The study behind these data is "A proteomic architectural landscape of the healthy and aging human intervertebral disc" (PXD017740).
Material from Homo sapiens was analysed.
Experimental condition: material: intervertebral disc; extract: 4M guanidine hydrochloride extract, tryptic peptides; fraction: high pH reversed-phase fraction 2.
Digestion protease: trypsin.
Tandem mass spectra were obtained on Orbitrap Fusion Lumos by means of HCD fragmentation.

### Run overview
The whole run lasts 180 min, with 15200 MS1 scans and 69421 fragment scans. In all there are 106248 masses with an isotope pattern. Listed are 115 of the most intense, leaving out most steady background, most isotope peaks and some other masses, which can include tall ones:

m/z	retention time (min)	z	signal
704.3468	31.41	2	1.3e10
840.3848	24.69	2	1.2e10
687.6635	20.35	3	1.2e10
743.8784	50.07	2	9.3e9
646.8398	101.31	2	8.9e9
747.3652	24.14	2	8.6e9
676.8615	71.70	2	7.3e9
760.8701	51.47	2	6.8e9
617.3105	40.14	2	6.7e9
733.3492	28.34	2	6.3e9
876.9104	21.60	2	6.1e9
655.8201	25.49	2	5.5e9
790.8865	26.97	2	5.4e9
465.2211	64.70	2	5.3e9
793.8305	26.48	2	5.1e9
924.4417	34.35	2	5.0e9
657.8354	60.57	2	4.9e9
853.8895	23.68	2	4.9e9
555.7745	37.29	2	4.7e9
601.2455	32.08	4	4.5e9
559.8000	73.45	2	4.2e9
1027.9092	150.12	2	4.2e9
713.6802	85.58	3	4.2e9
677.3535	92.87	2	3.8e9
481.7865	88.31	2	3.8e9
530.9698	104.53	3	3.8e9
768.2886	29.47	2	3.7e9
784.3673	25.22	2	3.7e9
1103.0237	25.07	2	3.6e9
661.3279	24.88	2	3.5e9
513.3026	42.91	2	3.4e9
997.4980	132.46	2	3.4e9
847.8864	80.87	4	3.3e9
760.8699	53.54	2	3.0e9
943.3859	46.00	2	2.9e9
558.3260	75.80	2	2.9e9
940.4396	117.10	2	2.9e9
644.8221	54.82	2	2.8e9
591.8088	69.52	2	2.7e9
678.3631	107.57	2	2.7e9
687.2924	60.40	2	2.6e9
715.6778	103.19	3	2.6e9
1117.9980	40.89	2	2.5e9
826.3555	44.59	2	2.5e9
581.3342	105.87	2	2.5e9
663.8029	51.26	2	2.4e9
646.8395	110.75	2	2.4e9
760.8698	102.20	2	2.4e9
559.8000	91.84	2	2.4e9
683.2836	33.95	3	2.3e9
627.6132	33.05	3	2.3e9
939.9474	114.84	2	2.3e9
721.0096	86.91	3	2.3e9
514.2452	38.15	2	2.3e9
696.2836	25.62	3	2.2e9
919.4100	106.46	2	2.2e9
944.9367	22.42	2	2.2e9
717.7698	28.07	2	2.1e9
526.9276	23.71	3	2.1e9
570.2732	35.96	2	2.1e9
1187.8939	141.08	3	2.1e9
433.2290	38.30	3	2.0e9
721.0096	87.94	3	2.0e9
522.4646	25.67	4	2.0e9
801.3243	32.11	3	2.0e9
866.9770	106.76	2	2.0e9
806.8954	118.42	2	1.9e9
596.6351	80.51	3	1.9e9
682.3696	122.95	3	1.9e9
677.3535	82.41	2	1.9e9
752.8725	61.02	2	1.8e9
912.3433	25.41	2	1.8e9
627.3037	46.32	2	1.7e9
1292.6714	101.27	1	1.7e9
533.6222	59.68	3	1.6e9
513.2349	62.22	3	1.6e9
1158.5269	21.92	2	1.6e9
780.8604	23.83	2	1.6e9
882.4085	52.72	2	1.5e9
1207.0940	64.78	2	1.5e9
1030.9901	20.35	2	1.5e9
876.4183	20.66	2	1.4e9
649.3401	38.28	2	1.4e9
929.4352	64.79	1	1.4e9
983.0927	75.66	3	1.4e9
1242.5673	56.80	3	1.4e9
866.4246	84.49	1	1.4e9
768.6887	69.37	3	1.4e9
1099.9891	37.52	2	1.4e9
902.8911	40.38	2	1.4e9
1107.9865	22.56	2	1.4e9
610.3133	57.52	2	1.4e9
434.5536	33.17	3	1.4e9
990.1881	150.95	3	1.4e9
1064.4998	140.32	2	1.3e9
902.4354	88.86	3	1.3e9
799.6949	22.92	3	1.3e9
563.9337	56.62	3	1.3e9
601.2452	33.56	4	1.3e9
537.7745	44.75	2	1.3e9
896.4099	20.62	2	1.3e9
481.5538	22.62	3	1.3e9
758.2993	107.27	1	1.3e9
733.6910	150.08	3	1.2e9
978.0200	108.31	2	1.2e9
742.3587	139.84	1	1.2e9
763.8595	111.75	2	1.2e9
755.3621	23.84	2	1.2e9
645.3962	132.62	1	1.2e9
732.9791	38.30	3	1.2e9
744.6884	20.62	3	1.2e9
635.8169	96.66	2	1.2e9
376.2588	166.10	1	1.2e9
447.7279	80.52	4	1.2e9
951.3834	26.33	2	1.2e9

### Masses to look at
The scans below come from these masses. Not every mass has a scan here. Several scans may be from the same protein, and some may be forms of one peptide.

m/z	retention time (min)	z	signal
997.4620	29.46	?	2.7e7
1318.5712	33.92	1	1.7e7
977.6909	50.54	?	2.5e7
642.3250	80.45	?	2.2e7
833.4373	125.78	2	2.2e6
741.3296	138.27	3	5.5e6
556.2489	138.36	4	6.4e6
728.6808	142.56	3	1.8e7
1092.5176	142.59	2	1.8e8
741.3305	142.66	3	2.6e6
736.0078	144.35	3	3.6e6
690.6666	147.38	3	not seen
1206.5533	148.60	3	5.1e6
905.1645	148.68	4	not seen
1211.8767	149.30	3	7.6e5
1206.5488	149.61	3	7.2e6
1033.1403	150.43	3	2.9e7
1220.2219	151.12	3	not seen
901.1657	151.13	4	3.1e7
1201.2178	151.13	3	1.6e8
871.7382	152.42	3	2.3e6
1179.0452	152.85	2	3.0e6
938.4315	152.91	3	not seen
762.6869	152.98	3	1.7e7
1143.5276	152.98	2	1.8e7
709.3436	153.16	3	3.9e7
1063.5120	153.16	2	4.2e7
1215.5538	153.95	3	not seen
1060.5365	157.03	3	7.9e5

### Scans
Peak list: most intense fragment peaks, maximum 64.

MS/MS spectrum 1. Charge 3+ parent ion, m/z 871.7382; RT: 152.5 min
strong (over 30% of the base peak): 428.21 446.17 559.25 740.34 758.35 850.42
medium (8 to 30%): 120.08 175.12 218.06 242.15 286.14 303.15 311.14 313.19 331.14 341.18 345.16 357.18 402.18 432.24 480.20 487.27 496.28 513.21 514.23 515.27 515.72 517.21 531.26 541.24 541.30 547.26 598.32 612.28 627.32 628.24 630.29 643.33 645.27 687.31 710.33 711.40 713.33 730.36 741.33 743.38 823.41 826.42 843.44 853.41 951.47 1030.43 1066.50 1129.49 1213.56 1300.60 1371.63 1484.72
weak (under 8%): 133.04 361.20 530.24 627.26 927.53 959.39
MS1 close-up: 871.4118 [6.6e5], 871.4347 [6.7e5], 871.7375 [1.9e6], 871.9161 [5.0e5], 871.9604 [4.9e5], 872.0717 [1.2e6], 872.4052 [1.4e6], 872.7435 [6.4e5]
Top candidate: QQAC[Carbamidomethyl]LDQDAVIASFDQLYDAWR
Estimated probability: 0.99
Other possibilities: nothing close
Protein: Hyaluronan and proteoglycan link protein 1 (HAPLN1, P10915)
Labelled peaks:
mz,ion
120.08,imm. F
133.04,imm. C(cam)
175.12,y1
286.14,internal DAV
311.14,b3-NH3
345.16,internal AC[Carbamidomethyl]L
357.18,internal LDQ
361.20,y2
432.24,y3
517.21,internal C[Carbamidomethyl]LDQ
530.24,y4-NH3
547.26,y4
710.33,y5
823.41,y6
951.47,y7
959.39,b8
1030.43,b9
1066.50,y8
1129.49,b10
1213.56,y9
1300.60,y10
1371.63,y11
1484.72,y12

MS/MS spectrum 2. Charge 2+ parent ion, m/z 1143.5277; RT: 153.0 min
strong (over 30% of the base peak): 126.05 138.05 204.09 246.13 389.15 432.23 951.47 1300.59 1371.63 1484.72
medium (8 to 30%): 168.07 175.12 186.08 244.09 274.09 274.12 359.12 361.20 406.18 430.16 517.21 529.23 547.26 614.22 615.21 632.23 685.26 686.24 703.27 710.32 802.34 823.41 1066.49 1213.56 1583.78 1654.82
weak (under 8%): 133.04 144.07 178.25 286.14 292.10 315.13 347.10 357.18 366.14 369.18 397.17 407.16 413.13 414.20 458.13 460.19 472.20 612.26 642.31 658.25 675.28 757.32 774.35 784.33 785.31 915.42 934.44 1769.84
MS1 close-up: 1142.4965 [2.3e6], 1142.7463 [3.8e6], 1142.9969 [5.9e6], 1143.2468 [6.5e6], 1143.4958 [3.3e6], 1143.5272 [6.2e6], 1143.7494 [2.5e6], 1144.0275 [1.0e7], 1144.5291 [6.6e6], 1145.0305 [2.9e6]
Against scan 1, the neutral mass is about 327.15 Da lighter. Shared peaks include that scan's y5, y6, y7, y8, y9, y10, y11 and y12. Shifted by that mass: scan 1's b8 to 632.23 (b5 here), b9 to 703.27 (b6 here), b10 to 802.34 (b7 here).
Top candidate: C[Carbamidomethyl]LDQDAVIASFDQLYDAWR
Estimated probability: 0.99
Other possibilities: nothing close
Protein: Hyaluronan and proteoglycan link protein 1 (HAPLN1, P10915)
Labelled peaks:
mz,ion
133.04,a1
175.12,y1
244.09,internal DQ
246.13,a2
274.12,b2
286.14,internal DAV
315.13,internal QDA
357.18,internal LDQ
359.12,internal DQD
361.20,y2
389.15,b3
414.20,internal QDAV
430.16,internal DQDA
432.23,y3
472.20,internal LDQD
517.21,b4
547.26,y4
614.22,b5-H2O
615.21,b5-NH3
632.23,b5
675.28,a6
685.26,b6-H2O
686.24,b6-NH3
703.27,b6
710.32,y5
774.35,a7
784.33,b7-H2O
785.31,b7-NH3
802.34,b7
823.41,y6
915.42,b8
934.44,y7-NH3
951.47,y7
1066.49,y8
1213.56,y9
1300.59,y10
1371.63,y11
1484.72,y12
1583.78,y13
1654.82,y14
1769.84,y15

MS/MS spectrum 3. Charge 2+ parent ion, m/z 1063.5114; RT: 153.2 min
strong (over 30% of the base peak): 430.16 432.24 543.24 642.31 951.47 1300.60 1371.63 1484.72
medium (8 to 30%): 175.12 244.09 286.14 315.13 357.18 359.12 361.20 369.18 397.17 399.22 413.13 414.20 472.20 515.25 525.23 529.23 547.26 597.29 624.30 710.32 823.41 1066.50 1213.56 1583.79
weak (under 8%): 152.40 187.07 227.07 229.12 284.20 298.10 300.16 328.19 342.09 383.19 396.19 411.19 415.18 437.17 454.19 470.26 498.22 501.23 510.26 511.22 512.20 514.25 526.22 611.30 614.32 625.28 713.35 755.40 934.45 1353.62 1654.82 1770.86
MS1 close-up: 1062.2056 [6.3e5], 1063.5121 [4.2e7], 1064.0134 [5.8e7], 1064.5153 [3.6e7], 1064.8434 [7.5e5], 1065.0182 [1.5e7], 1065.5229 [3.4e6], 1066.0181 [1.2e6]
Relative to scan 2, this peptide measures about 160.03 Da lighter. Shared peaks include scan 2's y7, y8, y9, y10, y11, y12, y13 and y14. Moved by the same mass: that scan's b3 to 229.12 (b2 here), b4 to 357.18 (b3 here), b5 to 472.20 (b4 here), b6 to 543.24 (b5 here), b7 to 642.31 (b6 here).
Top candidate: LDQDAVIASFDQLYDAWR
Estimated probability: 0.99
Other possibilities: nothing close
Protein: Hyaluronan and proteoglycan link protein 1 (HAPLN1, P10915)
Labelled peaks:
mz,ion
175.12,y1
187.07,internal DA
229.12,b2
244.09,internal DQ
284.20,internal AVI
286.14,internal DAV
315.13,internal QDA
357.18,b3
359.12,internal DQD
361.20,y2
399.22,internal DAVI
414.20,internal QDAV
430.16,internal DQDA
432.24,y3
454.19,b4-H2O
472.20,b4
515.25,a5
525.23,b5-H2O
526.22,b5-NH3
543.24,b5
547.26,y4
624.30,b6-H2O
625.28,b6-NH3
642.31,b6
710.32,y5
755.40,b7
823.41,y6
934.45,y7-NH3
951.47,y7
1066.50,y8
1213.56,y9
1300.60,y10
1353.62,y11-H2O
1371.63,y11
1484.72,y12
1583.79,y13
1654.82,y14

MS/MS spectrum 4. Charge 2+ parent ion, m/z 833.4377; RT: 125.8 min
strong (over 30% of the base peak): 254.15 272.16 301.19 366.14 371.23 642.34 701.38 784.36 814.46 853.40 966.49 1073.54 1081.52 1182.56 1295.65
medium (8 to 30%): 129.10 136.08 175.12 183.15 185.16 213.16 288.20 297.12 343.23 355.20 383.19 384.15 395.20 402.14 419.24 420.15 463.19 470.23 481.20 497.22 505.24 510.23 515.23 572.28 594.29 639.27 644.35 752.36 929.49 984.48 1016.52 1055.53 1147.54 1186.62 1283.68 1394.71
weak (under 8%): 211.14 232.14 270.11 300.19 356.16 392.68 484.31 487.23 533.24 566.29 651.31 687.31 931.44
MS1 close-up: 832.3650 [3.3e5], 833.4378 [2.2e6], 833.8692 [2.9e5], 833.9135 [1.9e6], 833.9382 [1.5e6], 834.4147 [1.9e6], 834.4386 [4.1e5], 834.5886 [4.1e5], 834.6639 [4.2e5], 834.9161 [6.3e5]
Top candidate: ASLVITDLTLEDYGR
Estimated probability: 0.99
Other possibilities: nothing close
Protein: Hyaluronan and proteoglycan link protein 1 (HAPLN1, P10915)
Labelled peaks:
mz,ion
136.08,imm. Y
175.12,y1
232.14,y2
254.15,b3-H2O
272.16,b3
300.19,internal SLV
343.23,a4
371.23,b4
395.20,y3
484.31,b5
510.23,y4
639.27,y5
752.36,y6
853.40,y7
966.49,y8
1081.52,y9
1182.56,y10
1295.65,y11
1394.71,y12

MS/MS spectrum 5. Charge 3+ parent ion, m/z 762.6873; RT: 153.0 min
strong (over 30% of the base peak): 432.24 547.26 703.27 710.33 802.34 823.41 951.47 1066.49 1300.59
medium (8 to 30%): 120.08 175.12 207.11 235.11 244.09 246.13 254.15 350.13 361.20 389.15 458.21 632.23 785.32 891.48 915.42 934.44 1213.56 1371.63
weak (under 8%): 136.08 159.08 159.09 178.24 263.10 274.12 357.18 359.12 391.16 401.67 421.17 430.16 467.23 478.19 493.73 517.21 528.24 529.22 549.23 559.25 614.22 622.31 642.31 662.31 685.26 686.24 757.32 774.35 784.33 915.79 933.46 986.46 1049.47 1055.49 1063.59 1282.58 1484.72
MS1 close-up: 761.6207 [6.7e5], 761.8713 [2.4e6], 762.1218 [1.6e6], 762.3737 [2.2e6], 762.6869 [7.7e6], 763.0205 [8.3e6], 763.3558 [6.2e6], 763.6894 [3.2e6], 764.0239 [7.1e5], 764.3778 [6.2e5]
Same neutral mass as scan 2, in a different charge state and at about the same time. Recurring here: scan 2's y5, y6, y7, y8, y9, y10, y11 and y12.
Top candidate: C[Carbamidomethyl]LDQDAVIASFDQLYDAWR
Estimated probability: 0.99
Other possibilities: nothing close
Protein: Hyaluronan and proteoglycan link protein 1 (HAPLN1, P10915)
Labelled peaks:
mz,ion
120.08,imm. F
136.08,imm. Y
159.08,internal AS
159.09,imm. W
175.12,y1
207.11,internal SF-CO
235.11,internal SF
244.09,internal DQ
246.13,a2
263.10,internal FD
274.12,b2
350.13,internal SFD
357.18,internal LDQ
359.12,internal DQD
361.20,y2
389.15,b3
391.16,internal FDQ
421.17,internal ASFD
430.16,internal DQDA
432.24,y3
467.23,y7-H2O²⁺
478.19,internal SFDQ
517.21,b4
547.26,y4
614.22,b5-H2O
632.23,b5
685.26,b6-H2O
686.24,b6-NH3
703.27,b6
710.33,y5
774.35,a7
784.33,b7-H2O
785.32,b7-NH3
802.34,b7
823.41,y6
915.42,b8
933.46,y7-H2O
934.44,y7-NH3
951.47,y7
986.46,b9
1049.47,y8-NH3
1066.49,y8
1213.56,y9
1282.58,y10-H2O
1300.59,y10
1371.63,y11
1484.72,y12

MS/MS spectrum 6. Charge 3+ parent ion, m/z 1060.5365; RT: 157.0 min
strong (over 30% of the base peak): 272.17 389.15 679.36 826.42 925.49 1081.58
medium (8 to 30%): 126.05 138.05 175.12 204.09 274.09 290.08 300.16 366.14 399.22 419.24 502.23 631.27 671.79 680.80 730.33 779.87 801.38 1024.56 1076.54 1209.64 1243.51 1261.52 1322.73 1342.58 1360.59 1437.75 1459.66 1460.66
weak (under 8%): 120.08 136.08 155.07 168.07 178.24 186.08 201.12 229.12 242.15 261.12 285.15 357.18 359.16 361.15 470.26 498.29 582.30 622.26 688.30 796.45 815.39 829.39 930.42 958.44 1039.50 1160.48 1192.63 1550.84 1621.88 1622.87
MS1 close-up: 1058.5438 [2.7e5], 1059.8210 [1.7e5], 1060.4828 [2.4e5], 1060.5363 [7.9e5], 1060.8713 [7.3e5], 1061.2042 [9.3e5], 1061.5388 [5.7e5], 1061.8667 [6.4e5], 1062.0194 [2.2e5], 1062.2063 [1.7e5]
Top candidate: C[Carbamidomethyl]EVIEGLEDDTVVVALDLQGVVFPYFPR
Estimated probability: 0.99
Other possibilities: nothing close
Protein: Hyaluronan and proteoglycan link protein 1 (HAPLN1, P10915)
Labelled peaks:
mz,ion
120.08,imm. F
136.08,imm. Y
175.12,y1
201.12,internal TV
229.12,internal EV
242.15,internal LQ
261.12,internal PY
272.17,y2
285.15,internal QGV
290.08,b2
300.16,internal IEG
357.18,internal DLQ
361.15,a3
389.15,b3
399.22,internal VIEG
419.24,y3
470.26,internal LDLQ
502.23,b4
582.30,y4
631.27,b5
679.36,y5
688.30,b6
801.38,b7
826.42,y6
925.49,y7
930.42,b8
1024.56,y8
1081.58,y9
1160.48,b10
1209.64,y10
1243.51,b11-H2O
1261.52,b11
1322.73,y11
1342.58,b12-H2O
1360.59,b12
1437.75,y12
1459.66,b13
1460.66,b13 M+1
1550.84,y13
1621.88,y14

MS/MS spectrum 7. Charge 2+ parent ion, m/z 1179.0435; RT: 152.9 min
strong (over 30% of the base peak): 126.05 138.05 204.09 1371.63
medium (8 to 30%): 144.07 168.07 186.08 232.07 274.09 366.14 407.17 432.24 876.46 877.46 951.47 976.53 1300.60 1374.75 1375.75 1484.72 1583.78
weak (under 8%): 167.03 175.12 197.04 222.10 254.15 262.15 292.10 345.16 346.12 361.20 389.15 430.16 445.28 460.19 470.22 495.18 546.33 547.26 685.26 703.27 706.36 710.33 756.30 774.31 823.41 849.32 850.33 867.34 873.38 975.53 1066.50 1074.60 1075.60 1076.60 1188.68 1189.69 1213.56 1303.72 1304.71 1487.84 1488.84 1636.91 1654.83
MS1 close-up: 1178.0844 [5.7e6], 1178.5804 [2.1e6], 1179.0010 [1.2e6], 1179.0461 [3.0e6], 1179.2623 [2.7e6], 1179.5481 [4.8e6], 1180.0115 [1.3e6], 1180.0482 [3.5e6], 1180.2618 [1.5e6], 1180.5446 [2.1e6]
Compared with scan 2, the neutral mass is about 71.03 Da heavier. Shared peaks include that scan's y7, y8, y9, y10, y11, y12, y13 and y14. Shifted by that mass: that scan's b2 to 345.16 (b3 here), b3 to 460.19 (b4 here), b5 to 703.27 (b6 here), b6 to 774.31 (b7 here), b7 to 873.38 (b8 here).
Top candidate: AC[Carbamidomethyl]LDQDAVIASFDQLYDAWR
Estimated probability: 0.99
Other possibilities: nothing close
Protein: Hyaluronan and proteoglycan link protein 1 (HAPLN1, P10915)
Labelled peaks:
mz,ion
175.12,y1
232.07,b2
345.16,b3
361.20,y2
389.15,internal C[Carbamidomethyl]LD
430.16,internal DQDA
432.24,y3
460.19,b4
547.26,y4
685.26,b6-H2O
703.27,b6
710.33,y5
756.30,b7-H2O
774.31,b7
823.41,y6
873.38,b8
951.47,y7
1066.50,y8
1213.56,y9
1300.60,y10
1371.63,y11
1484.72,y12
1583.78,y13
1654.83,y14

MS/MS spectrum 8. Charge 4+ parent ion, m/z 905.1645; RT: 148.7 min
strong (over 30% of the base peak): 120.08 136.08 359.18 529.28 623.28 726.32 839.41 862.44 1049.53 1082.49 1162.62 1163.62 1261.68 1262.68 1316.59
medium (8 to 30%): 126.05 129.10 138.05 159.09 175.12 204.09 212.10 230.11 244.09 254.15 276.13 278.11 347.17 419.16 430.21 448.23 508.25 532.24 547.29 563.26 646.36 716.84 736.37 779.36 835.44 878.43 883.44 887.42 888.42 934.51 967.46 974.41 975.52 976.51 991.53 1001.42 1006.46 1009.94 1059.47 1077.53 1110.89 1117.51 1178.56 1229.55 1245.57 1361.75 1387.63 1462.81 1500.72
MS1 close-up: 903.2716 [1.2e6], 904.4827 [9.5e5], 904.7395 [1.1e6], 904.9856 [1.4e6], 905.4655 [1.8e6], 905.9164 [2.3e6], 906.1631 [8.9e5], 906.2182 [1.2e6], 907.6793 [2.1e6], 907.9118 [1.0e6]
Top candidate: YNLNFHEAQQAC[Carbamidomethyl]LDQDAVIASFDQLYDAW[Oxidation]R
Estimated probability: 0.75
Other possibilities: anything else 0.25
Protein: Hyaluronan and proteoglycan link protein 1 (HAPLN1, P10915), if the peptide is right
Labelled peaks:
mz,ion
120.08,imm. F
136.08,imm. Y
159.09,imm. W
175.12,y1
278.11,b2
359.18,y2-H2O
448.23,y3
563.26,y4
623.28,b10²⁺
726.32,y5
839.41,y6
967.46,y7
974.41,b16²⁺
1001.42,b17-NH3²⁺
1006.46,y17-NH3²⁺
1009.94,b17²⁺
1059.47,b18²⁺
1082.49,y8
1117.51,b9
1229.55,y9
1245.57,b10
1316.59,b11
1387.63,y11
1500.72,y12

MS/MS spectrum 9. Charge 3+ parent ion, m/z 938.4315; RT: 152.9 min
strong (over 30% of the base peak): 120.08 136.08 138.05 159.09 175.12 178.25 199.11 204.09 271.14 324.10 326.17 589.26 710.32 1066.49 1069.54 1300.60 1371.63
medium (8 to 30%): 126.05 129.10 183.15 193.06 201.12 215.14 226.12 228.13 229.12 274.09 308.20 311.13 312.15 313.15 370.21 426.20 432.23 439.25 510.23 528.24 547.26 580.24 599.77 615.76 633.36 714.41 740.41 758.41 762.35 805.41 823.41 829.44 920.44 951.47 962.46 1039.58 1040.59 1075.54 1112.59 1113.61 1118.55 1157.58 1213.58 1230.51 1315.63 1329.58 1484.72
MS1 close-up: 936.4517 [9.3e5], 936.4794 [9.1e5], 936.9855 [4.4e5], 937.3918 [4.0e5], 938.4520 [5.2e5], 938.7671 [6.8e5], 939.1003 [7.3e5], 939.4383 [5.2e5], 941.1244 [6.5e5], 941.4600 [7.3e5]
Against scan 1, the neutral mass is about 200.08 Da heavier. The peaks in common include scan 1's y4, y5, y6, y7, y8, y10, y11 and y12. Shifted by that mass: scan 1's b9 to 1230.51 (b11 here), b10 to 1329.58 (b12 here).
Top candidate: EAQQAC[Carbamidomethyl]LDQDAVIASFDQLYDAWR
Estimated probability: 0.99
Other possibilities: nothing close
Protein: Hyaluronan and proteoglycan link protein 1 (HAPLN1, P10915)
Labelled peaks:
mz,ion
120.08,imm. F
136.08,imm. Y
159.09,imm. W
175.12,y1
311.13,b3-H2O
432.23,y3
510.23,b5-H2O
528.24,b5
547.26,y4
710.32,y5
823.41,y6
951.47,y7
1066.49,y8
1230.51,b11
1300.60,y10
1329.58,b12
1371.63,y11
1484.72,y12

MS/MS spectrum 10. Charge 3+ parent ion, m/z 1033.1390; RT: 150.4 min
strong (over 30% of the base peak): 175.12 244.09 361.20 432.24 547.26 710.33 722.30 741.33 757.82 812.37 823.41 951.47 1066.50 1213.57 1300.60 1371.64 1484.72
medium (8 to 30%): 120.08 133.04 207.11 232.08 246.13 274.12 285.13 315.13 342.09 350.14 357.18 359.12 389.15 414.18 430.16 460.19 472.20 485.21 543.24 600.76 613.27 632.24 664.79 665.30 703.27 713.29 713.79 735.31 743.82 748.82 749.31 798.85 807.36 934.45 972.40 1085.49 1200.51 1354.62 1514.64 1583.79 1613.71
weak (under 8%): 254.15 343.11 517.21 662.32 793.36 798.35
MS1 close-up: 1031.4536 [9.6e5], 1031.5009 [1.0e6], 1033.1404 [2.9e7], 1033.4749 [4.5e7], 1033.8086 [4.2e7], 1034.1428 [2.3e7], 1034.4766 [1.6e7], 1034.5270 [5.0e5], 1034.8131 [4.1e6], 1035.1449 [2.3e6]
Relative to scan 9, the neutral mass is about 284.12 Da heavier. Shared peaks include that scan's y4, y5, y6, y7, y8, y10, y11 and y12. Shifted by that mass: that scan's b5 to 812.37 (b7 here), b11 to 1514.64 (b13 here), b12 to 1613.71 (b14 here).
Top candidate: FHEAQQAC[Carbamidomethyl]LDQDAVIASFDQLYDAWR
Estimated probability: 0.99
Other possibilities: nothing close
Protein: Hyaluronan and proteoglycan link protein 1 (HAPLN1, P10915)
Labelled peaks:
mz,ion
120.08,imm. F
133.04,imm. C(cam)
175.12,y1
232.08,internal AC[Carbamidomethyl]
244.09,internal DQ
246.13,internal C[Carbamidomethyl]L-CO
274.12,internal C[Carbamidomethyl]L
285.13,b2
315.13,internal QDA
350.14,internal SFD
357.18,internal LDQ
359.12,internal DQD
361.20,y2
389.15,internal C[Carbamidomethyl]LD
414.18,b3
430.16,internal DQDA
432.24,y3
460.19,internal AC[Carbamidomethyl]LD
472.20,internal LDQD
485.21,b4
517.21,internal C[Carbamidomethyl]LDQ
543.24,b9²⁺
547.26,y4
600.76,b10²⁺
613.27,b5
664.79,b11²⁺
665.30,b11²⁺ M+1
710.33,y5
713.79,b12-NH3²⁺
722.30,b12²⁺
741.33,b6
748.82,b13-H2O²⁺
749.31,b13-NH3²⁺
757.82,b13²⁺
798.35,b14-H2O²⁺
798.85,b14-NH3²⁺
807.36,b14²⁺
812.37,b7
823.41,y6
934.45,y7-NH3
951.47,y7
972.40,b8
1066.50,y8
1085.49,b9
1200.51,b10
1213.57,y9
1300.60,y10
1371.64,y11
1484.72,y12
1514.64,b13
1583.79,y13
1613.71,b14

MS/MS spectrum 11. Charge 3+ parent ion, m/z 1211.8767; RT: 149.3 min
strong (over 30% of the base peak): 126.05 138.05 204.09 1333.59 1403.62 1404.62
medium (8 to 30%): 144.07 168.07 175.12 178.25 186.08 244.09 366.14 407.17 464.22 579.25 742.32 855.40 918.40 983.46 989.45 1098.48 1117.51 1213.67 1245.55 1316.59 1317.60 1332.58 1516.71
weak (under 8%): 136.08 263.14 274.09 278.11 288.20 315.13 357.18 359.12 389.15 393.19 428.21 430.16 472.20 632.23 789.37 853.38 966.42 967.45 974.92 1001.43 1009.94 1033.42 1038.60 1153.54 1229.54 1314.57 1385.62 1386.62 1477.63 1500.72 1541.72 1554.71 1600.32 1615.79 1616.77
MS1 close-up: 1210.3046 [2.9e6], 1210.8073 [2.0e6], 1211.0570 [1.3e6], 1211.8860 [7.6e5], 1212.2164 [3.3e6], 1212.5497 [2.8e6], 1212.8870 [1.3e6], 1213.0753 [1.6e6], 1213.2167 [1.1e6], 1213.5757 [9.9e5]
Top candidate: YNLNFHEAQQAC[Carbamidomethyl]LDQDAVIASFDQLYDAW[Dioxidation]R
Estimated probability: 0.90
Other possibilities: nothing close
Protein: Hyaluronan and proteoglycan link protein 1 (HAPLN1, P10915)
Labelled peaks:
mz,ion
136.08,imm. Y
175.12,y1
244.09,internal DQ
278.11,b2
315.13,internal QDA
357.18,internal LDQ
359.12,internal DQD
389.15,internal C[Carbamidomethyl]LD
393.19,y2
430.16,internal DQDA
464.22,y3
472.20,internal LDQD
579.25,y4
742.32,y5
789.37,b6
855.40,y6
918.40,b7
966.42,y7-NH3
983.46,y7
989.45,b8
1001.43,b17-NH3²⁺
1009.94,b17²⁺
1098.48,y8
1117.51,b9
1245.55,b10
1314.57,y10-H2O
1316.59,b11
1317.60,b11 M+1
1332.58,y10
1333.59,y10 M+1
1385.62,y11-H2O
1386.62,y11-H2O M+1
1403.62,y11
1404.62,y11 M+1
1516.71,y12
1615.79,y13

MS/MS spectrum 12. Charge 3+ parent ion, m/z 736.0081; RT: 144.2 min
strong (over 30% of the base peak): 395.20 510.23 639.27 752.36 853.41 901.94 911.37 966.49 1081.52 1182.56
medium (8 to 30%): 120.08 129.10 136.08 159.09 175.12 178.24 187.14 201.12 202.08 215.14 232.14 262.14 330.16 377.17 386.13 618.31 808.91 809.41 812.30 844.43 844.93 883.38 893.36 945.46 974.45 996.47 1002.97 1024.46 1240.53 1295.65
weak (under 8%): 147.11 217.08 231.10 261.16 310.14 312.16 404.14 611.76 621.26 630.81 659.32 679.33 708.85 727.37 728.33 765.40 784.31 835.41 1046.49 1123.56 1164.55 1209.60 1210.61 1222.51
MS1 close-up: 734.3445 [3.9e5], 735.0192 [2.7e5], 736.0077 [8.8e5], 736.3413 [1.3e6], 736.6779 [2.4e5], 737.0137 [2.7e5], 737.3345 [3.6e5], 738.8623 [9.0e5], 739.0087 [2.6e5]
Top candidate: no reliable match

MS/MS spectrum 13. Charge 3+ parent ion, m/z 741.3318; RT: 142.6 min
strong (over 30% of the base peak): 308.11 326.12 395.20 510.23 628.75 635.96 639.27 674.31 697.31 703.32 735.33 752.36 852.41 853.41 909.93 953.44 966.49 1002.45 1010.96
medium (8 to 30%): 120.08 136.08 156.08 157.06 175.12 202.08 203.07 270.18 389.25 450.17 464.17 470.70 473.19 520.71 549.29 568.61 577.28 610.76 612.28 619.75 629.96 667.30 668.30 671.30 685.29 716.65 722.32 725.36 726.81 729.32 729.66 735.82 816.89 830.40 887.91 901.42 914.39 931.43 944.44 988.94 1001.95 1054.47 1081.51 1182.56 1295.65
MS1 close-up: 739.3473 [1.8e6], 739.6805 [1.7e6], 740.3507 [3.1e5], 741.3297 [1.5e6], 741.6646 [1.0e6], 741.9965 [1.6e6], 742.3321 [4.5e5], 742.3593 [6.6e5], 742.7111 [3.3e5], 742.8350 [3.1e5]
Top candidate: none found

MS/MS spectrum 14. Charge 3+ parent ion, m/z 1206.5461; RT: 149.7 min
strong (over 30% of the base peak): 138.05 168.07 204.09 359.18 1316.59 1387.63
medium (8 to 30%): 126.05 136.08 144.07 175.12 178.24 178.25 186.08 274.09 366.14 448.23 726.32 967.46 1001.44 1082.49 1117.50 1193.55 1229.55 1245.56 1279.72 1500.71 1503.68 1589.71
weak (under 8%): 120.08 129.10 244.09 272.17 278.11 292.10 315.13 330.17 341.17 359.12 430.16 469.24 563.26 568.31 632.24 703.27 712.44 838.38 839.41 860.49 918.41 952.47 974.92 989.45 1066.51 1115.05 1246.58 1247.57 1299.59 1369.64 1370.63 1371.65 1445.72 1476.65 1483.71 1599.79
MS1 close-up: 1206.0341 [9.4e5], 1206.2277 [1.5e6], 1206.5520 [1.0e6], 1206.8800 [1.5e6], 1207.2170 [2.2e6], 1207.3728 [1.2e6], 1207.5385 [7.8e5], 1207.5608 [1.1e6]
Relative to scan 11, this peptide measures about 15.99 Da lighter. The peaks in common include that scan's b2, b7, b8, b9, b10, b11 and y1. Moved by the same mass: scan 11's y3 to 448.23, y4 to 563.26, y5 to 726.32, y6 to 839.41, y7 to 967.46.
Top candidate: YNLNFHEAQQAC[Carbamidomethyl]LDQDAVIASFDQLYDAW[Oxidation]R
Estimated probability: 0.75
Other possibilities: anything else 0.25
Protein: Hyaluronan and proteoglycan link protein 1 (HAPLN1, P10915), if the peptide is right
Labelled peaks:
mz,ion
120.08,imm. F
136.08,imm. Y
175.12,y1
278.11,b2
315.13,internal QDA
359.12,internal DQD
359.18,y2-H2O
430.16,internal DQDA
448.23,y3
563.26,y4
726.32,y5
839.41,y6
918.41,b7
967.46,y7
989.45,b8
1001.44,b17-NH3²⁺
1082.49,y8
1117.50,b9
1229.55,y9
1245.56,b10
1299.59,b11-NH3
1316.59,b11
1387.63,y11
1476.65,b12
1483.71,y12-NH3
1500.71,y12
1589.71,b13
1599.79,y13

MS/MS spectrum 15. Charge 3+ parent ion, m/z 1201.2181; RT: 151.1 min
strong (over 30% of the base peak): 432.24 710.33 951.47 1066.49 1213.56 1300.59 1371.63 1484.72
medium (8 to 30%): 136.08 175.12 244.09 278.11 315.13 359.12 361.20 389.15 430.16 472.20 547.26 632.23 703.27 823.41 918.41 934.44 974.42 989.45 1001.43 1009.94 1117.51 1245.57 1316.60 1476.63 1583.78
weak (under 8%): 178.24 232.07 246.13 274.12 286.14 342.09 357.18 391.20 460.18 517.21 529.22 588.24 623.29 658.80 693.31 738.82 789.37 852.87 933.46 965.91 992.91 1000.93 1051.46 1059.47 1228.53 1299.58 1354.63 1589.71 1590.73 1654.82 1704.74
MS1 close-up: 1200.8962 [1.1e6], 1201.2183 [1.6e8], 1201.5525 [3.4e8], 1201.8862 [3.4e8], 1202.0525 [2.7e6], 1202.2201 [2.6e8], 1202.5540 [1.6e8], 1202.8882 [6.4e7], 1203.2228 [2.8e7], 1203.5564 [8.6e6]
Compared with scan 11, the neutral mass is about 31.98 Da lighter. Shared peaks include that scan's b6, b7, b8, b9, b10, b11, b17²⁺ and y1. Shifted by that mass: that scan's y4 to 547.26, y5 to 710.33, y6 to 823.41, y7 to 951.47, y8 to 1066.49.
Top candidate: YNLNFHEAQQAC[Carbamidomethyl]LDQDAVIASFDQLYDAWR
Estimated probability: 0.99
Other possibilities: nothing close
Protein: Hyaluronan and proteoglycan link protein 1 (HAPLN1, P10915)
Labelled peaks:
mz,ion
136.08,imm. Y
175.12,y1
232.07,internal AC[Carbamidomethyl]
244.09,internal DQ
246.13,internal C[Carbamidomethyl]L-CO
274.12,internal C[Carbamidomethyl]L
278.11,b2
286.14,internal DAV
315.13,internal QDA
357.18,internal LDQ
359.12,internal DQD
361.20,y2
389.15,internal C[Carbamidomethyl]LD
391.20,b3
430.16,internal DQDA
432.24,y3
460.18,internal AC[Carbamidomethyl]LD
472.20,internal LDQD
517.21,internal C[Carbamidomethyl]LDQ
547.26,y4
623.29,b10²⁺
658.80,b11²⁺
710.33,y5
738.82,b12²⁺
789.37,b6
823.41,y6
852.87,b14²⁺
918.41,b7
933.46,y7-H2O
934.44,y7-NH3
951.47,y7
965.91,b16-NH3²⁺
974.42,b16²⁺
989.45,b8
1000.93,b17-H2O²⁺
1001.43,b17-NH3²⁺
1009.94,b17²⁺
1059.47,b18²⁺
1066.49,y8
1117.51,b9
1213.56,y9
1228.53,b10-NH3
1245.57,b10
1299.58,b11-NH3
1300.59,y10
1316.60,b11
1371.63,y11
1476.63,b12
1484.72,y12
1583.78,y13
1589.71,b13
1590.73,b13 M+1
1654.82,y14
1704.74,b14

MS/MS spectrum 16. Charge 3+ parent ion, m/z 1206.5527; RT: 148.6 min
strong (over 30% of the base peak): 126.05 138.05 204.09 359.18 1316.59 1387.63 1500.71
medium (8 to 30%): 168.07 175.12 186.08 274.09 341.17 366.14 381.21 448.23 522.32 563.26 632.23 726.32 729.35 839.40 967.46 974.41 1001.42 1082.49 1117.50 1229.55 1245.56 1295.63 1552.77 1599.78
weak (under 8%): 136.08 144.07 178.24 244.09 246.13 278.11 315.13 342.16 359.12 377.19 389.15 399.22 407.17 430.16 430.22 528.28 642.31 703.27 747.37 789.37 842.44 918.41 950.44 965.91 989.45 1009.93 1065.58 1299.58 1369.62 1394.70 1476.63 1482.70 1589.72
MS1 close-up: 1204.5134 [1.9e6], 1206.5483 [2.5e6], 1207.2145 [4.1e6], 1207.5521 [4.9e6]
Compared with scan 15, this peptide measures about 16.00 Da heavier. Shared peaks include that scan's b9, b10, b11, b12, b13, b16²⁺, b17²⁺ and y1. Moved by the same mass: scan 15's y2 to 377.19, y3 to 448.23, y4 to 563.26, y5 to 726.32, y6 to 839.40.
Top candidate: YNLNFHEAQQAC[Carbamidomethyl]LDQDAVIASFDQLYDAW[Oxidation]R
Estimated probability: 0.90
Other possibilities: nothing close
Protein: Hyaluronan and proteoglycan link protein 1 (HAPLN1, P10915)
Labelled peaks:
mz,ion
136.08,imm. Y
175.12,y1
244.09,internal DQ
278.11,b2
315.13,internal QDA
359.12,internal DQD
359.18,y2-H2O
377.19,y2
389.15,internal C[Carbamidomethyl]LD
399.22,internal DAVI
430.16,internal DQDA
430.22,y3-H2O
448.23,y3
563.26,y4
726.32,y5
789.37,b6
839.40,y6
918.41,b7
950.44,y7-NH3
965.91,b16-NH3²⁺
967.46,y7
974.41,b16²⁺
989.45,b8
1001.42,b17-NH3²⁺
1009.93,b17²⁺
1082.49,y8
1117.50,b9
1229.55,y9
1245.56,b10
1299.58,b11-NH3
1316.59,b11
1369.62,y11-H2O
1387.63,y11
1476.63,b12
1482.70,y12-H2O
1500.71,y12
1589.72,b13
1599.78,y13

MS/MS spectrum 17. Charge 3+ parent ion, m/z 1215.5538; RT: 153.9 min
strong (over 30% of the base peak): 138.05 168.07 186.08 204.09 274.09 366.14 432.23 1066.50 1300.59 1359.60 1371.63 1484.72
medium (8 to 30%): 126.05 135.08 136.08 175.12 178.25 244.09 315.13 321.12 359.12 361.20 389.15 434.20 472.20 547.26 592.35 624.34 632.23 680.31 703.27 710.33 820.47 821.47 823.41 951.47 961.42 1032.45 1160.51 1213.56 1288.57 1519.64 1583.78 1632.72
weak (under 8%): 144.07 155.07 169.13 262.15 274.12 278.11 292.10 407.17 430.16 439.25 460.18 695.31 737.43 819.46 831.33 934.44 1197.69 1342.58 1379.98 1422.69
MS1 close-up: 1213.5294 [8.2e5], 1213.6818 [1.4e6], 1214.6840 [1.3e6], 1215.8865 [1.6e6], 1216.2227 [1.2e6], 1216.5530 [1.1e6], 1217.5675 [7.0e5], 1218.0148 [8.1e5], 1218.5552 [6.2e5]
Compared with scan 15, the neutral mass is about 43.01 Da heavier. Recurring here: scan 15's y6, y7, y8, y9, y10, y11, y12 and y13. Shifted by that mass: that scan's b2 to 321.12, b3 to 434.20, b7 to 961.42, b8 to 1032.45, b9 to 1160.51.
Top candidate: [Carbamyl]-YNLNFHEAQQAC[Carbamidomethyl]LDQDAVIASFDQLYDAWR
Estimated probability: 0.70
Other possibilities: anything else 0.30
Protein: Hyaluronan and proteoglycan link protein 1 (HAPLN1, P10915), if the peptide is right
Labelled peaks:
mz,ion
136.08,imm. Y
175.12,y1
244.09,internal DQ
274.12,internal C[Carbamidomethyl]L
315.13,internal QDA
321.12,b2
359.12,internal DQD
361.20,y2
389.15,internal C[Carbamidomethyl]LD
430.16,internal DQDA
432.23,y3
434.20,b3
460.18,internal AC[Carbamidomethyl]LD
472.20,b7-H2O²⁺
547.26,y4
680.31,b11²⁺
695.31,b5
710.33,y5
823.41,y6
934.44,y7-NH3
951.47,y7
961.42,b7
1032.45,b8
1066.50,y8
1160.51,b9
1213.56,y9
1288.57,b10
1300.59,y10
1342.58,b11-NH3
1359.60,b11
1371.63,y11
1484.72,y12
1519.64,b12
1583.78,y13
1632.72,b13

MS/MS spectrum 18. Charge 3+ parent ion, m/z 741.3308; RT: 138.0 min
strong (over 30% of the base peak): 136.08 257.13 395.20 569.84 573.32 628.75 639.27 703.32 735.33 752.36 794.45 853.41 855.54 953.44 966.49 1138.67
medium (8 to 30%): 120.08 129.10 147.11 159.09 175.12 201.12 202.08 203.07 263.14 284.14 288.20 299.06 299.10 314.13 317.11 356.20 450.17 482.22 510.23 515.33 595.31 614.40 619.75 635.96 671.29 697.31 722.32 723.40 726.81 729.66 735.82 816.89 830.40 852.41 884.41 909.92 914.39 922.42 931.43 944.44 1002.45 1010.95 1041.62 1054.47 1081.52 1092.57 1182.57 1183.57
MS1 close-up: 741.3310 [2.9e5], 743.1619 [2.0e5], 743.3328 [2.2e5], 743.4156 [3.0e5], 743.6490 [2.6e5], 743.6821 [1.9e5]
Top candidate: none found

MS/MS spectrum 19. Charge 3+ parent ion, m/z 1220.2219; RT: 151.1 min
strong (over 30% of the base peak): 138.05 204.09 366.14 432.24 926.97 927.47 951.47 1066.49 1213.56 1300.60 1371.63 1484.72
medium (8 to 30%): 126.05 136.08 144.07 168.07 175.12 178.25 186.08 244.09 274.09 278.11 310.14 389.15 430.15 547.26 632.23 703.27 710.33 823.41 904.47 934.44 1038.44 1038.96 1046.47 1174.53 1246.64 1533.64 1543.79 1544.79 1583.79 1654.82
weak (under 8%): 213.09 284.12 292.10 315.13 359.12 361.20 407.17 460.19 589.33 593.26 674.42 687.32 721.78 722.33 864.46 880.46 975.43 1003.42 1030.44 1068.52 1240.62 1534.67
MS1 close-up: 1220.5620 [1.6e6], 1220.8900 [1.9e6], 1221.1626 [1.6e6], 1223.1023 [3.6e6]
Compared with scan 15, the neutral mass is about 57.01 Da heavier. Recurring here: scan 15's y7, y8, y9, y10, y11, y12, y13 and y14. Moved by the same mass, divided by the ion's charge: that scan's b7 to 975.43, b8 to 1046.47, b9 to 1174.53, b11²⁺ to 687.32, b12 to 1533.64.
Top candidate: YNLNFH[Carbamidomethyl]EAQQAC[Carbamidomethyl]LDQDAVIASFDQLYDAWR
Estimated probability: 0.60
Other possibilities: YNLNFHE[Carbamidomethyl]AQQAC[Carbamidomethyl]LDQDAVIASFDQLYDAWR 0.10; anything else 0.30
Same sequence; the site is what is uncertain.
Protein: Hyaluronan and proteoglycan link protein 1 (HAPLN1, P10915), if the peptide is right
Labelled peaks under the best match:
mz,ion
136.08,imm. Y
175.12,y1
244.09,internal DQ
278.11,b2
315.13,internal QDA
359.12,internal DQD
361.20,y2
389.15,internal C[Carbamidomethyl]LD
430.15,internal DQDA
432.24,y3
460.19,internal AC[Carbamidomethyl]LD
547.26,y4
687.32,b11²⁺
710.33,y5
823.41,y6
934.44,y7-NH3
951.47,y7
975.43,b7
1046.47,b8
1066.49,y8
1174.53,b9
1213.56,y9
1300.60,y10
1371.63,y11
1484.72,y12
1533.64,b12
1583.79,y13
1654.82,y14

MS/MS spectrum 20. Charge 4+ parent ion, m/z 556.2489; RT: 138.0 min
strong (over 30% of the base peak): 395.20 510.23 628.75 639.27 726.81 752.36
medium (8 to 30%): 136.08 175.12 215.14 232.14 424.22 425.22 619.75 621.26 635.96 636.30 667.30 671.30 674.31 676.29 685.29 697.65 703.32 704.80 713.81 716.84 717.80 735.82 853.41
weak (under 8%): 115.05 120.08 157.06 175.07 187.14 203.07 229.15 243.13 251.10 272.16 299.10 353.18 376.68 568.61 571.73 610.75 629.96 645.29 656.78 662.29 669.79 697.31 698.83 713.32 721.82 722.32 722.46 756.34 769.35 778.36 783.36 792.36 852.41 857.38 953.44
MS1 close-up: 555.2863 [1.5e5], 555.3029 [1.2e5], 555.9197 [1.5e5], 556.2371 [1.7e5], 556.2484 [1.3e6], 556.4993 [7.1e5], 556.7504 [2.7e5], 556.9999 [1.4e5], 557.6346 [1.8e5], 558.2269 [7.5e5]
Compared with scan 4, the neutral mass is about 556.11 Da heavier. Shared peaks include that scan's y1, y2, y3, y4, y5, y6 and y7.
Top candidate: GGSDSDASLVITDLTLEDYGR + a calcium ion in place of two protons (+37.947 Da) (site open)
Estimated probability: 0.90
Other possibilities: nothing close
Protein: Hyaluronan and proteoglycan link protein 1 (HAPLN1, P10915)
Labelled peaks:
mz,ion
115.05,b2
136.08,imm. Y
175.07,internal SD-CO
175.12,y1
187.14,internal IT-CO
203.07,internal SD
215.14,internal IT
232.14,y2
243.13,internal LE
272.16,internal ASL
299.10,b4-H2O
376.68,y6²⁺
395.20,y3
510.23,y4
621.26,y5-H2O
639.27,y5
667.30,y11²⁺
716.84,y12²⁺
752.36,y6
852.41,y15²⁺
853.41,y7
953.44,y17²⁺

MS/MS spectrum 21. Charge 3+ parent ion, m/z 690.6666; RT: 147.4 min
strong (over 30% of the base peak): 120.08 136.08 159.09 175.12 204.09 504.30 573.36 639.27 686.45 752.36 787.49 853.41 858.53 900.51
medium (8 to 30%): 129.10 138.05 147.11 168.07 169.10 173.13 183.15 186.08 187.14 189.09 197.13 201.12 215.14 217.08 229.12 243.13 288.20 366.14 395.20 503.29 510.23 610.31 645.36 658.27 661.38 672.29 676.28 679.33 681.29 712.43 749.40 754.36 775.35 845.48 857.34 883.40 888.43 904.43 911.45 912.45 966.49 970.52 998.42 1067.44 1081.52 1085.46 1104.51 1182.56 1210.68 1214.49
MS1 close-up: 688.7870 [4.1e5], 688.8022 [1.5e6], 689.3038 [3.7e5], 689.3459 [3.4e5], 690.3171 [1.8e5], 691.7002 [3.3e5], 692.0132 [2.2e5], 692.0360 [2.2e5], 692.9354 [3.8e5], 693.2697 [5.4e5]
Relative to scan 4, this peptide measures about 404.12 Da heavier. The peaks in common include scan 4's y3, y4, y5, y6, y7, y8, y9 and y10. Moved by the same mass: scan 4's b3 to 676.28 (b7 here), b4 to 775.35 (b8 here), b5 to 888.43 (b9 here).
Top candidate: SDSDASLVITDLTLEDYGR
Estimated probability: 0.99
Other possibilities: nothing close
Protein: Hyaluronan and proteoglycan link protein 1 (HAPLN1, P10915)
Labelled peaks:
mz,ion
136.08,imm. Y
175.12,y1
395.20,y3
510.23,y4
639.27,y5
658.27,b7-H2O
676.28,b7
752.36,y6
775.35,b8
853.41,y7
888.43,b9
966.49,y8
1081.52,y9
1104.51,b11
1182.56,y10

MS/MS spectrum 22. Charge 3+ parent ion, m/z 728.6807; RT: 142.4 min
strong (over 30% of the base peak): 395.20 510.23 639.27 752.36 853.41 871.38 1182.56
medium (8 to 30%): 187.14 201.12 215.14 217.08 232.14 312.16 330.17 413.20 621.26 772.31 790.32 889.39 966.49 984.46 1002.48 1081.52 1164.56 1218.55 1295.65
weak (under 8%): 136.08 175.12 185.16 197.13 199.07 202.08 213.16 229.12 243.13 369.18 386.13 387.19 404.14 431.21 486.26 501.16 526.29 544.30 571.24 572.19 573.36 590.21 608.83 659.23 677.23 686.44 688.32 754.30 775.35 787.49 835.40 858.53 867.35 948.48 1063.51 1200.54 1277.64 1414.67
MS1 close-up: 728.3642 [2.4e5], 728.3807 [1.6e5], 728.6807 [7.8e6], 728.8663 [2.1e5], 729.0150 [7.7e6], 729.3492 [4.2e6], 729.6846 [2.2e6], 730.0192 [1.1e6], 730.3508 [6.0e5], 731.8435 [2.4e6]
Compared with scan 20, this peptide measures about 37.95 Da lighter. Shared peaks include that scan's y1, y2, y3, y4, y5, y6 and y7.
Top candidate: GGSDSDASLVITDLTLEDYGR
Estimated probability: 0.99
Other possibilities: nothing close
Protein: Hyaluronan and proteoglycan link protein 1 (HAPLN1, P10915)
Labelled peaks:
mz,ion
136.08,imm. Y
175.12,y1
185.16,internal LV-CO
187.14,internal IT-CO
197.13,internal IT-H2O
199.07,internal TD-H2O
201.12,internal SL
202.08,b3
213.16,internal LV
215.14,internal IT
217.08,internal TD
229.12,internal DL
232.14,y2
243.13,internal LE
312.16,internal ITD-H2O
330.17,internal ITD
386.13,b5-H2O
387.19,internal DASL
395.20,y3
404.14,b5
431.21,internal TDLT
501.16,b6-H2O
510.23,y4
572.19,b7-H2O
590.21,b7
621.26,y5-H2O
639.27,y5
659.23,b8-H2O
677.23,b8
752.36,y6
772.31,b9-H2O
790.32,b9
835.40,y7-H2O
853.41,y7
871.38,b10-H2O
889.39,b10
948.48,y8-H2O
966.49,y8
984.46,b11-H2O
1002.48,b11
1063.51,y9-H2O
1081.52,y9
1164.56,y10-H2O
1182.56,y10
1200.54,b13-H2O
1218.55,b13
1277.64,y11-H2O
1295.65,y11
1414.67,b15-H2O

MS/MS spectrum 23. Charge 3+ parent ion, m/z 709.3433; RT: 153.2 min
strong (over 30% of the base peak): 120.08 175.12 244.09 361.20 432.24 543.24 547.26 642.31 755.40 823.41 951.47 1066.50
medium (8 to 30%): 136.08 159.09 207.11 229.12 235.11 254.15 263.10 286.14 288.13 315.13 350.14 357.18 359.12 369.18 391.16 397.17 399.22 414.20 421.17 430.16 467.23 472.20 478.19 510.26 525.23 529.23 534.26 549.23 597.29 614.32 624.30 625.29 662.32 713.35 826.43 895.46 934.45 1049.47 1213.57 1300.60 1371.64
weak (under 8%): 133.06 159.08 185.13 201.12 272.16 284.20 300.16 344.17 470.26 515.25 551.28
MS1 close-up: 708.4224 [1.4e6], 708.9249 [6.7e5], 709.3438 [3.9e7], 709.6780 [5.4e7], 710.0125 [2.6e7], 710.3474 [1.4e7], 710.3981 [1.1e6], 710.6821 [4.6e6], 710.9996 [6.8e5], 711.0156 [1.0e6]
The same neutral mass as scan 3, at another charge and at about the same time. The peaks in common include scan 3's y3, y4, y6, y7, y8, y9, y10 and y11.
Top candidate: LDQDAVIASFDQLYDAWR
Estimated probability: 0.99
Other possibilities: nothing close
Protein: Hyaluronan and proteoglycan link protein 1 (HAPLN1, P10915)
Labelled peaks:
mz,ion
120.08,imm. F
136.08,imm. Y
159.08,internal AS
159.09,imm. W
175.12,y1
185.13,internal IA
201.12,a2
207.11,internal SF-CO
229.12,b2
235.11,internal SF
244.09,internal DQ
254.15,internal IAS-H2O
263.10,internal FD
272.16,internal IAS
284.20,internal AVI
286.14,internal DAV
315.13,internal QDA
344.17,y2-NH3
350.14,internal SFD
357.18,b3
359.12,internal DQD
361.20,y2
391.16,internal FDQ
399.22,internal DAVI
414.20,internal QDAV
421.17,internal ASFD
430.16,internal DQDA
432.24,y3
467.23,y7-H2O²⁺
472.20,b4
478.19,internal SFDQ
515.25,a5
525.23,b5-H2O
543.24,b5
547.26,y4
624.30,b6-H2O
625.29,b6-NH3
642.31,b6
755.40,b7
823.41,y6
826.43,b8
895.46,b9-H2O
934.45,y7-NH3
951.47,y7
1049.47,y8-NH3
1066.50,y8
1213.57,y9
1300.60,y10
1371.64,y11

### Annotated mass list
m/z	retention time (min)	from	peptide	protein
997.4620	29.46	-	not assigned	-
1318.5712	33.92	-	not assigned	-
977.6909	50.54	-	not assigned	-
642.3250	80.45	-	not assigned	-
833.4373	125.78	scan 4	ASLVITDLTLEDYGR	HAPLN1
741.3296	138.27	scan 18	not assigned	-
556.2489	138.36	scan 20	GGSDSDASLVITDLTLEDYGR plus a calcium ion in place of two protons (+37.947 Da), site not determined	HAPLN1
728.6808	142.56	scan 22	GGSDSDASLVITDLTLEDYGR	HAPLN1
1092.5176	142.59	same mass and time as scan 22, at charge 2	GGSDSDASLVITDLTLEDYGR	HAPLN1
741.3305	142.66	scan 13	not assigned	-
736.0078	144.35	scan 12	not assigned	-
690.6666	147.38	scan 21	SDSDASLVITDLTLEDYGR	HAPLN1
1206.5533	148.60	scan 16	YNLNFHEAQQAC[Carbamidomethyl]LDQDAVIASFDQLYDAW[Oxidation]R	HAPLN1
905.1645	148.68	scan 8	YNLNFHEAQQAC[Carbamidomethyl]LDQDAVIASFDQLYDAW[Oxidation]R (uncertain)	HAPLN1, if the peptide is right
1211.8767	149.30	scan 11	YNLNFHEAQQAC[Carbamidomethyl]LDQDAVIASFDQLYDAW[Dioxidation]R	HAPLN1
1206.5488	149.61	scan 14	YNLNFHEAQQAC[Carbamidomethyl]LDQDAVIASFDQLYDAW[Oxidation]R (uncertain)	HAPLN1, if the peptide is right
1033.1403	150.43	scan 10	FHEAQQAC[Carbamidomethyl]LDQDAVIASFDQLYDAWR	HAPLN1
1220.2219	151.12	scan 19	YNLNFH[Carbamidomethyl]EAQQAC[Carbamidomethyl]LDQDAVIASFDQLYDAWR (uncertain)	HAPLN1, if the peptide is right
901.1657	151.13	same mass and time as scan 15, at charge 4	YNLNFHEAQQAC[Carbamidomethyl]LDQDAVIASFDQLYDAWR	HAPLN1
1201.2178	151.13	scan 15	YNLNFHEAQQAC[Carbamidomethyl]LDQDAVIASFDQLYDAWR	HAPLN1
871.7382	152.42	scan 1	QQAC[Carbamidomethyl]LDQDAVIASFDQLYDAWR	HAPLN1
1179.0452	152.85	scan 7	AC[Carbamidomethyl]LDQDAVIASFDQLYDAWR	HAPLN1
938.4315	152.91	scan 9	EAQQAC[Carbamidomethyl]LDQDAVIASFDQLYDAWR	HAPLN1
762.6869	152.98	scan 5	C[Carbamidomethyl]LDQDAVIASFDQLYDAWR	HAPLN1
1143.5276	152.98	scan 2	C[Carbamidomethyl]LDQDAVIASFDQLYDAWR	HAPLN1
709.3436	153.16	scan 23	LDQDAVIASFDQLYDAWR	HAPLN1
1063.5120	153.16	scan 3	LDQDAVIASFDQLYDAWR	HAPLN1
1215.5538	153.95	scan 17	[Carbamyl]-YNLNFHEAQQAC[Carbamidomethyl]LDQDAVIASFDQLYDAWR (uncertain)	HAPLN1, if the peptide is right
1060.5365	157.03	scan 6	C[Carbamidomethyl]EVIEGLEDDTVVVALDLQGVVFPYFPR	HAPLN1

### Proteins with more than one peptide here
- Scans 1, 2, 3, 4, 5, 6, 7, 9, 10, 11, 15, 16, 20, 21, 22 and 23: 11 peptides of Hyaluronan and proteoglycan link protein 1 (HAPLN1, P10915). These scans cover residues 116-136, 139-166 and 170-199 of its 354 residues. Scans 8, 14, 17 and 19 may belong here too.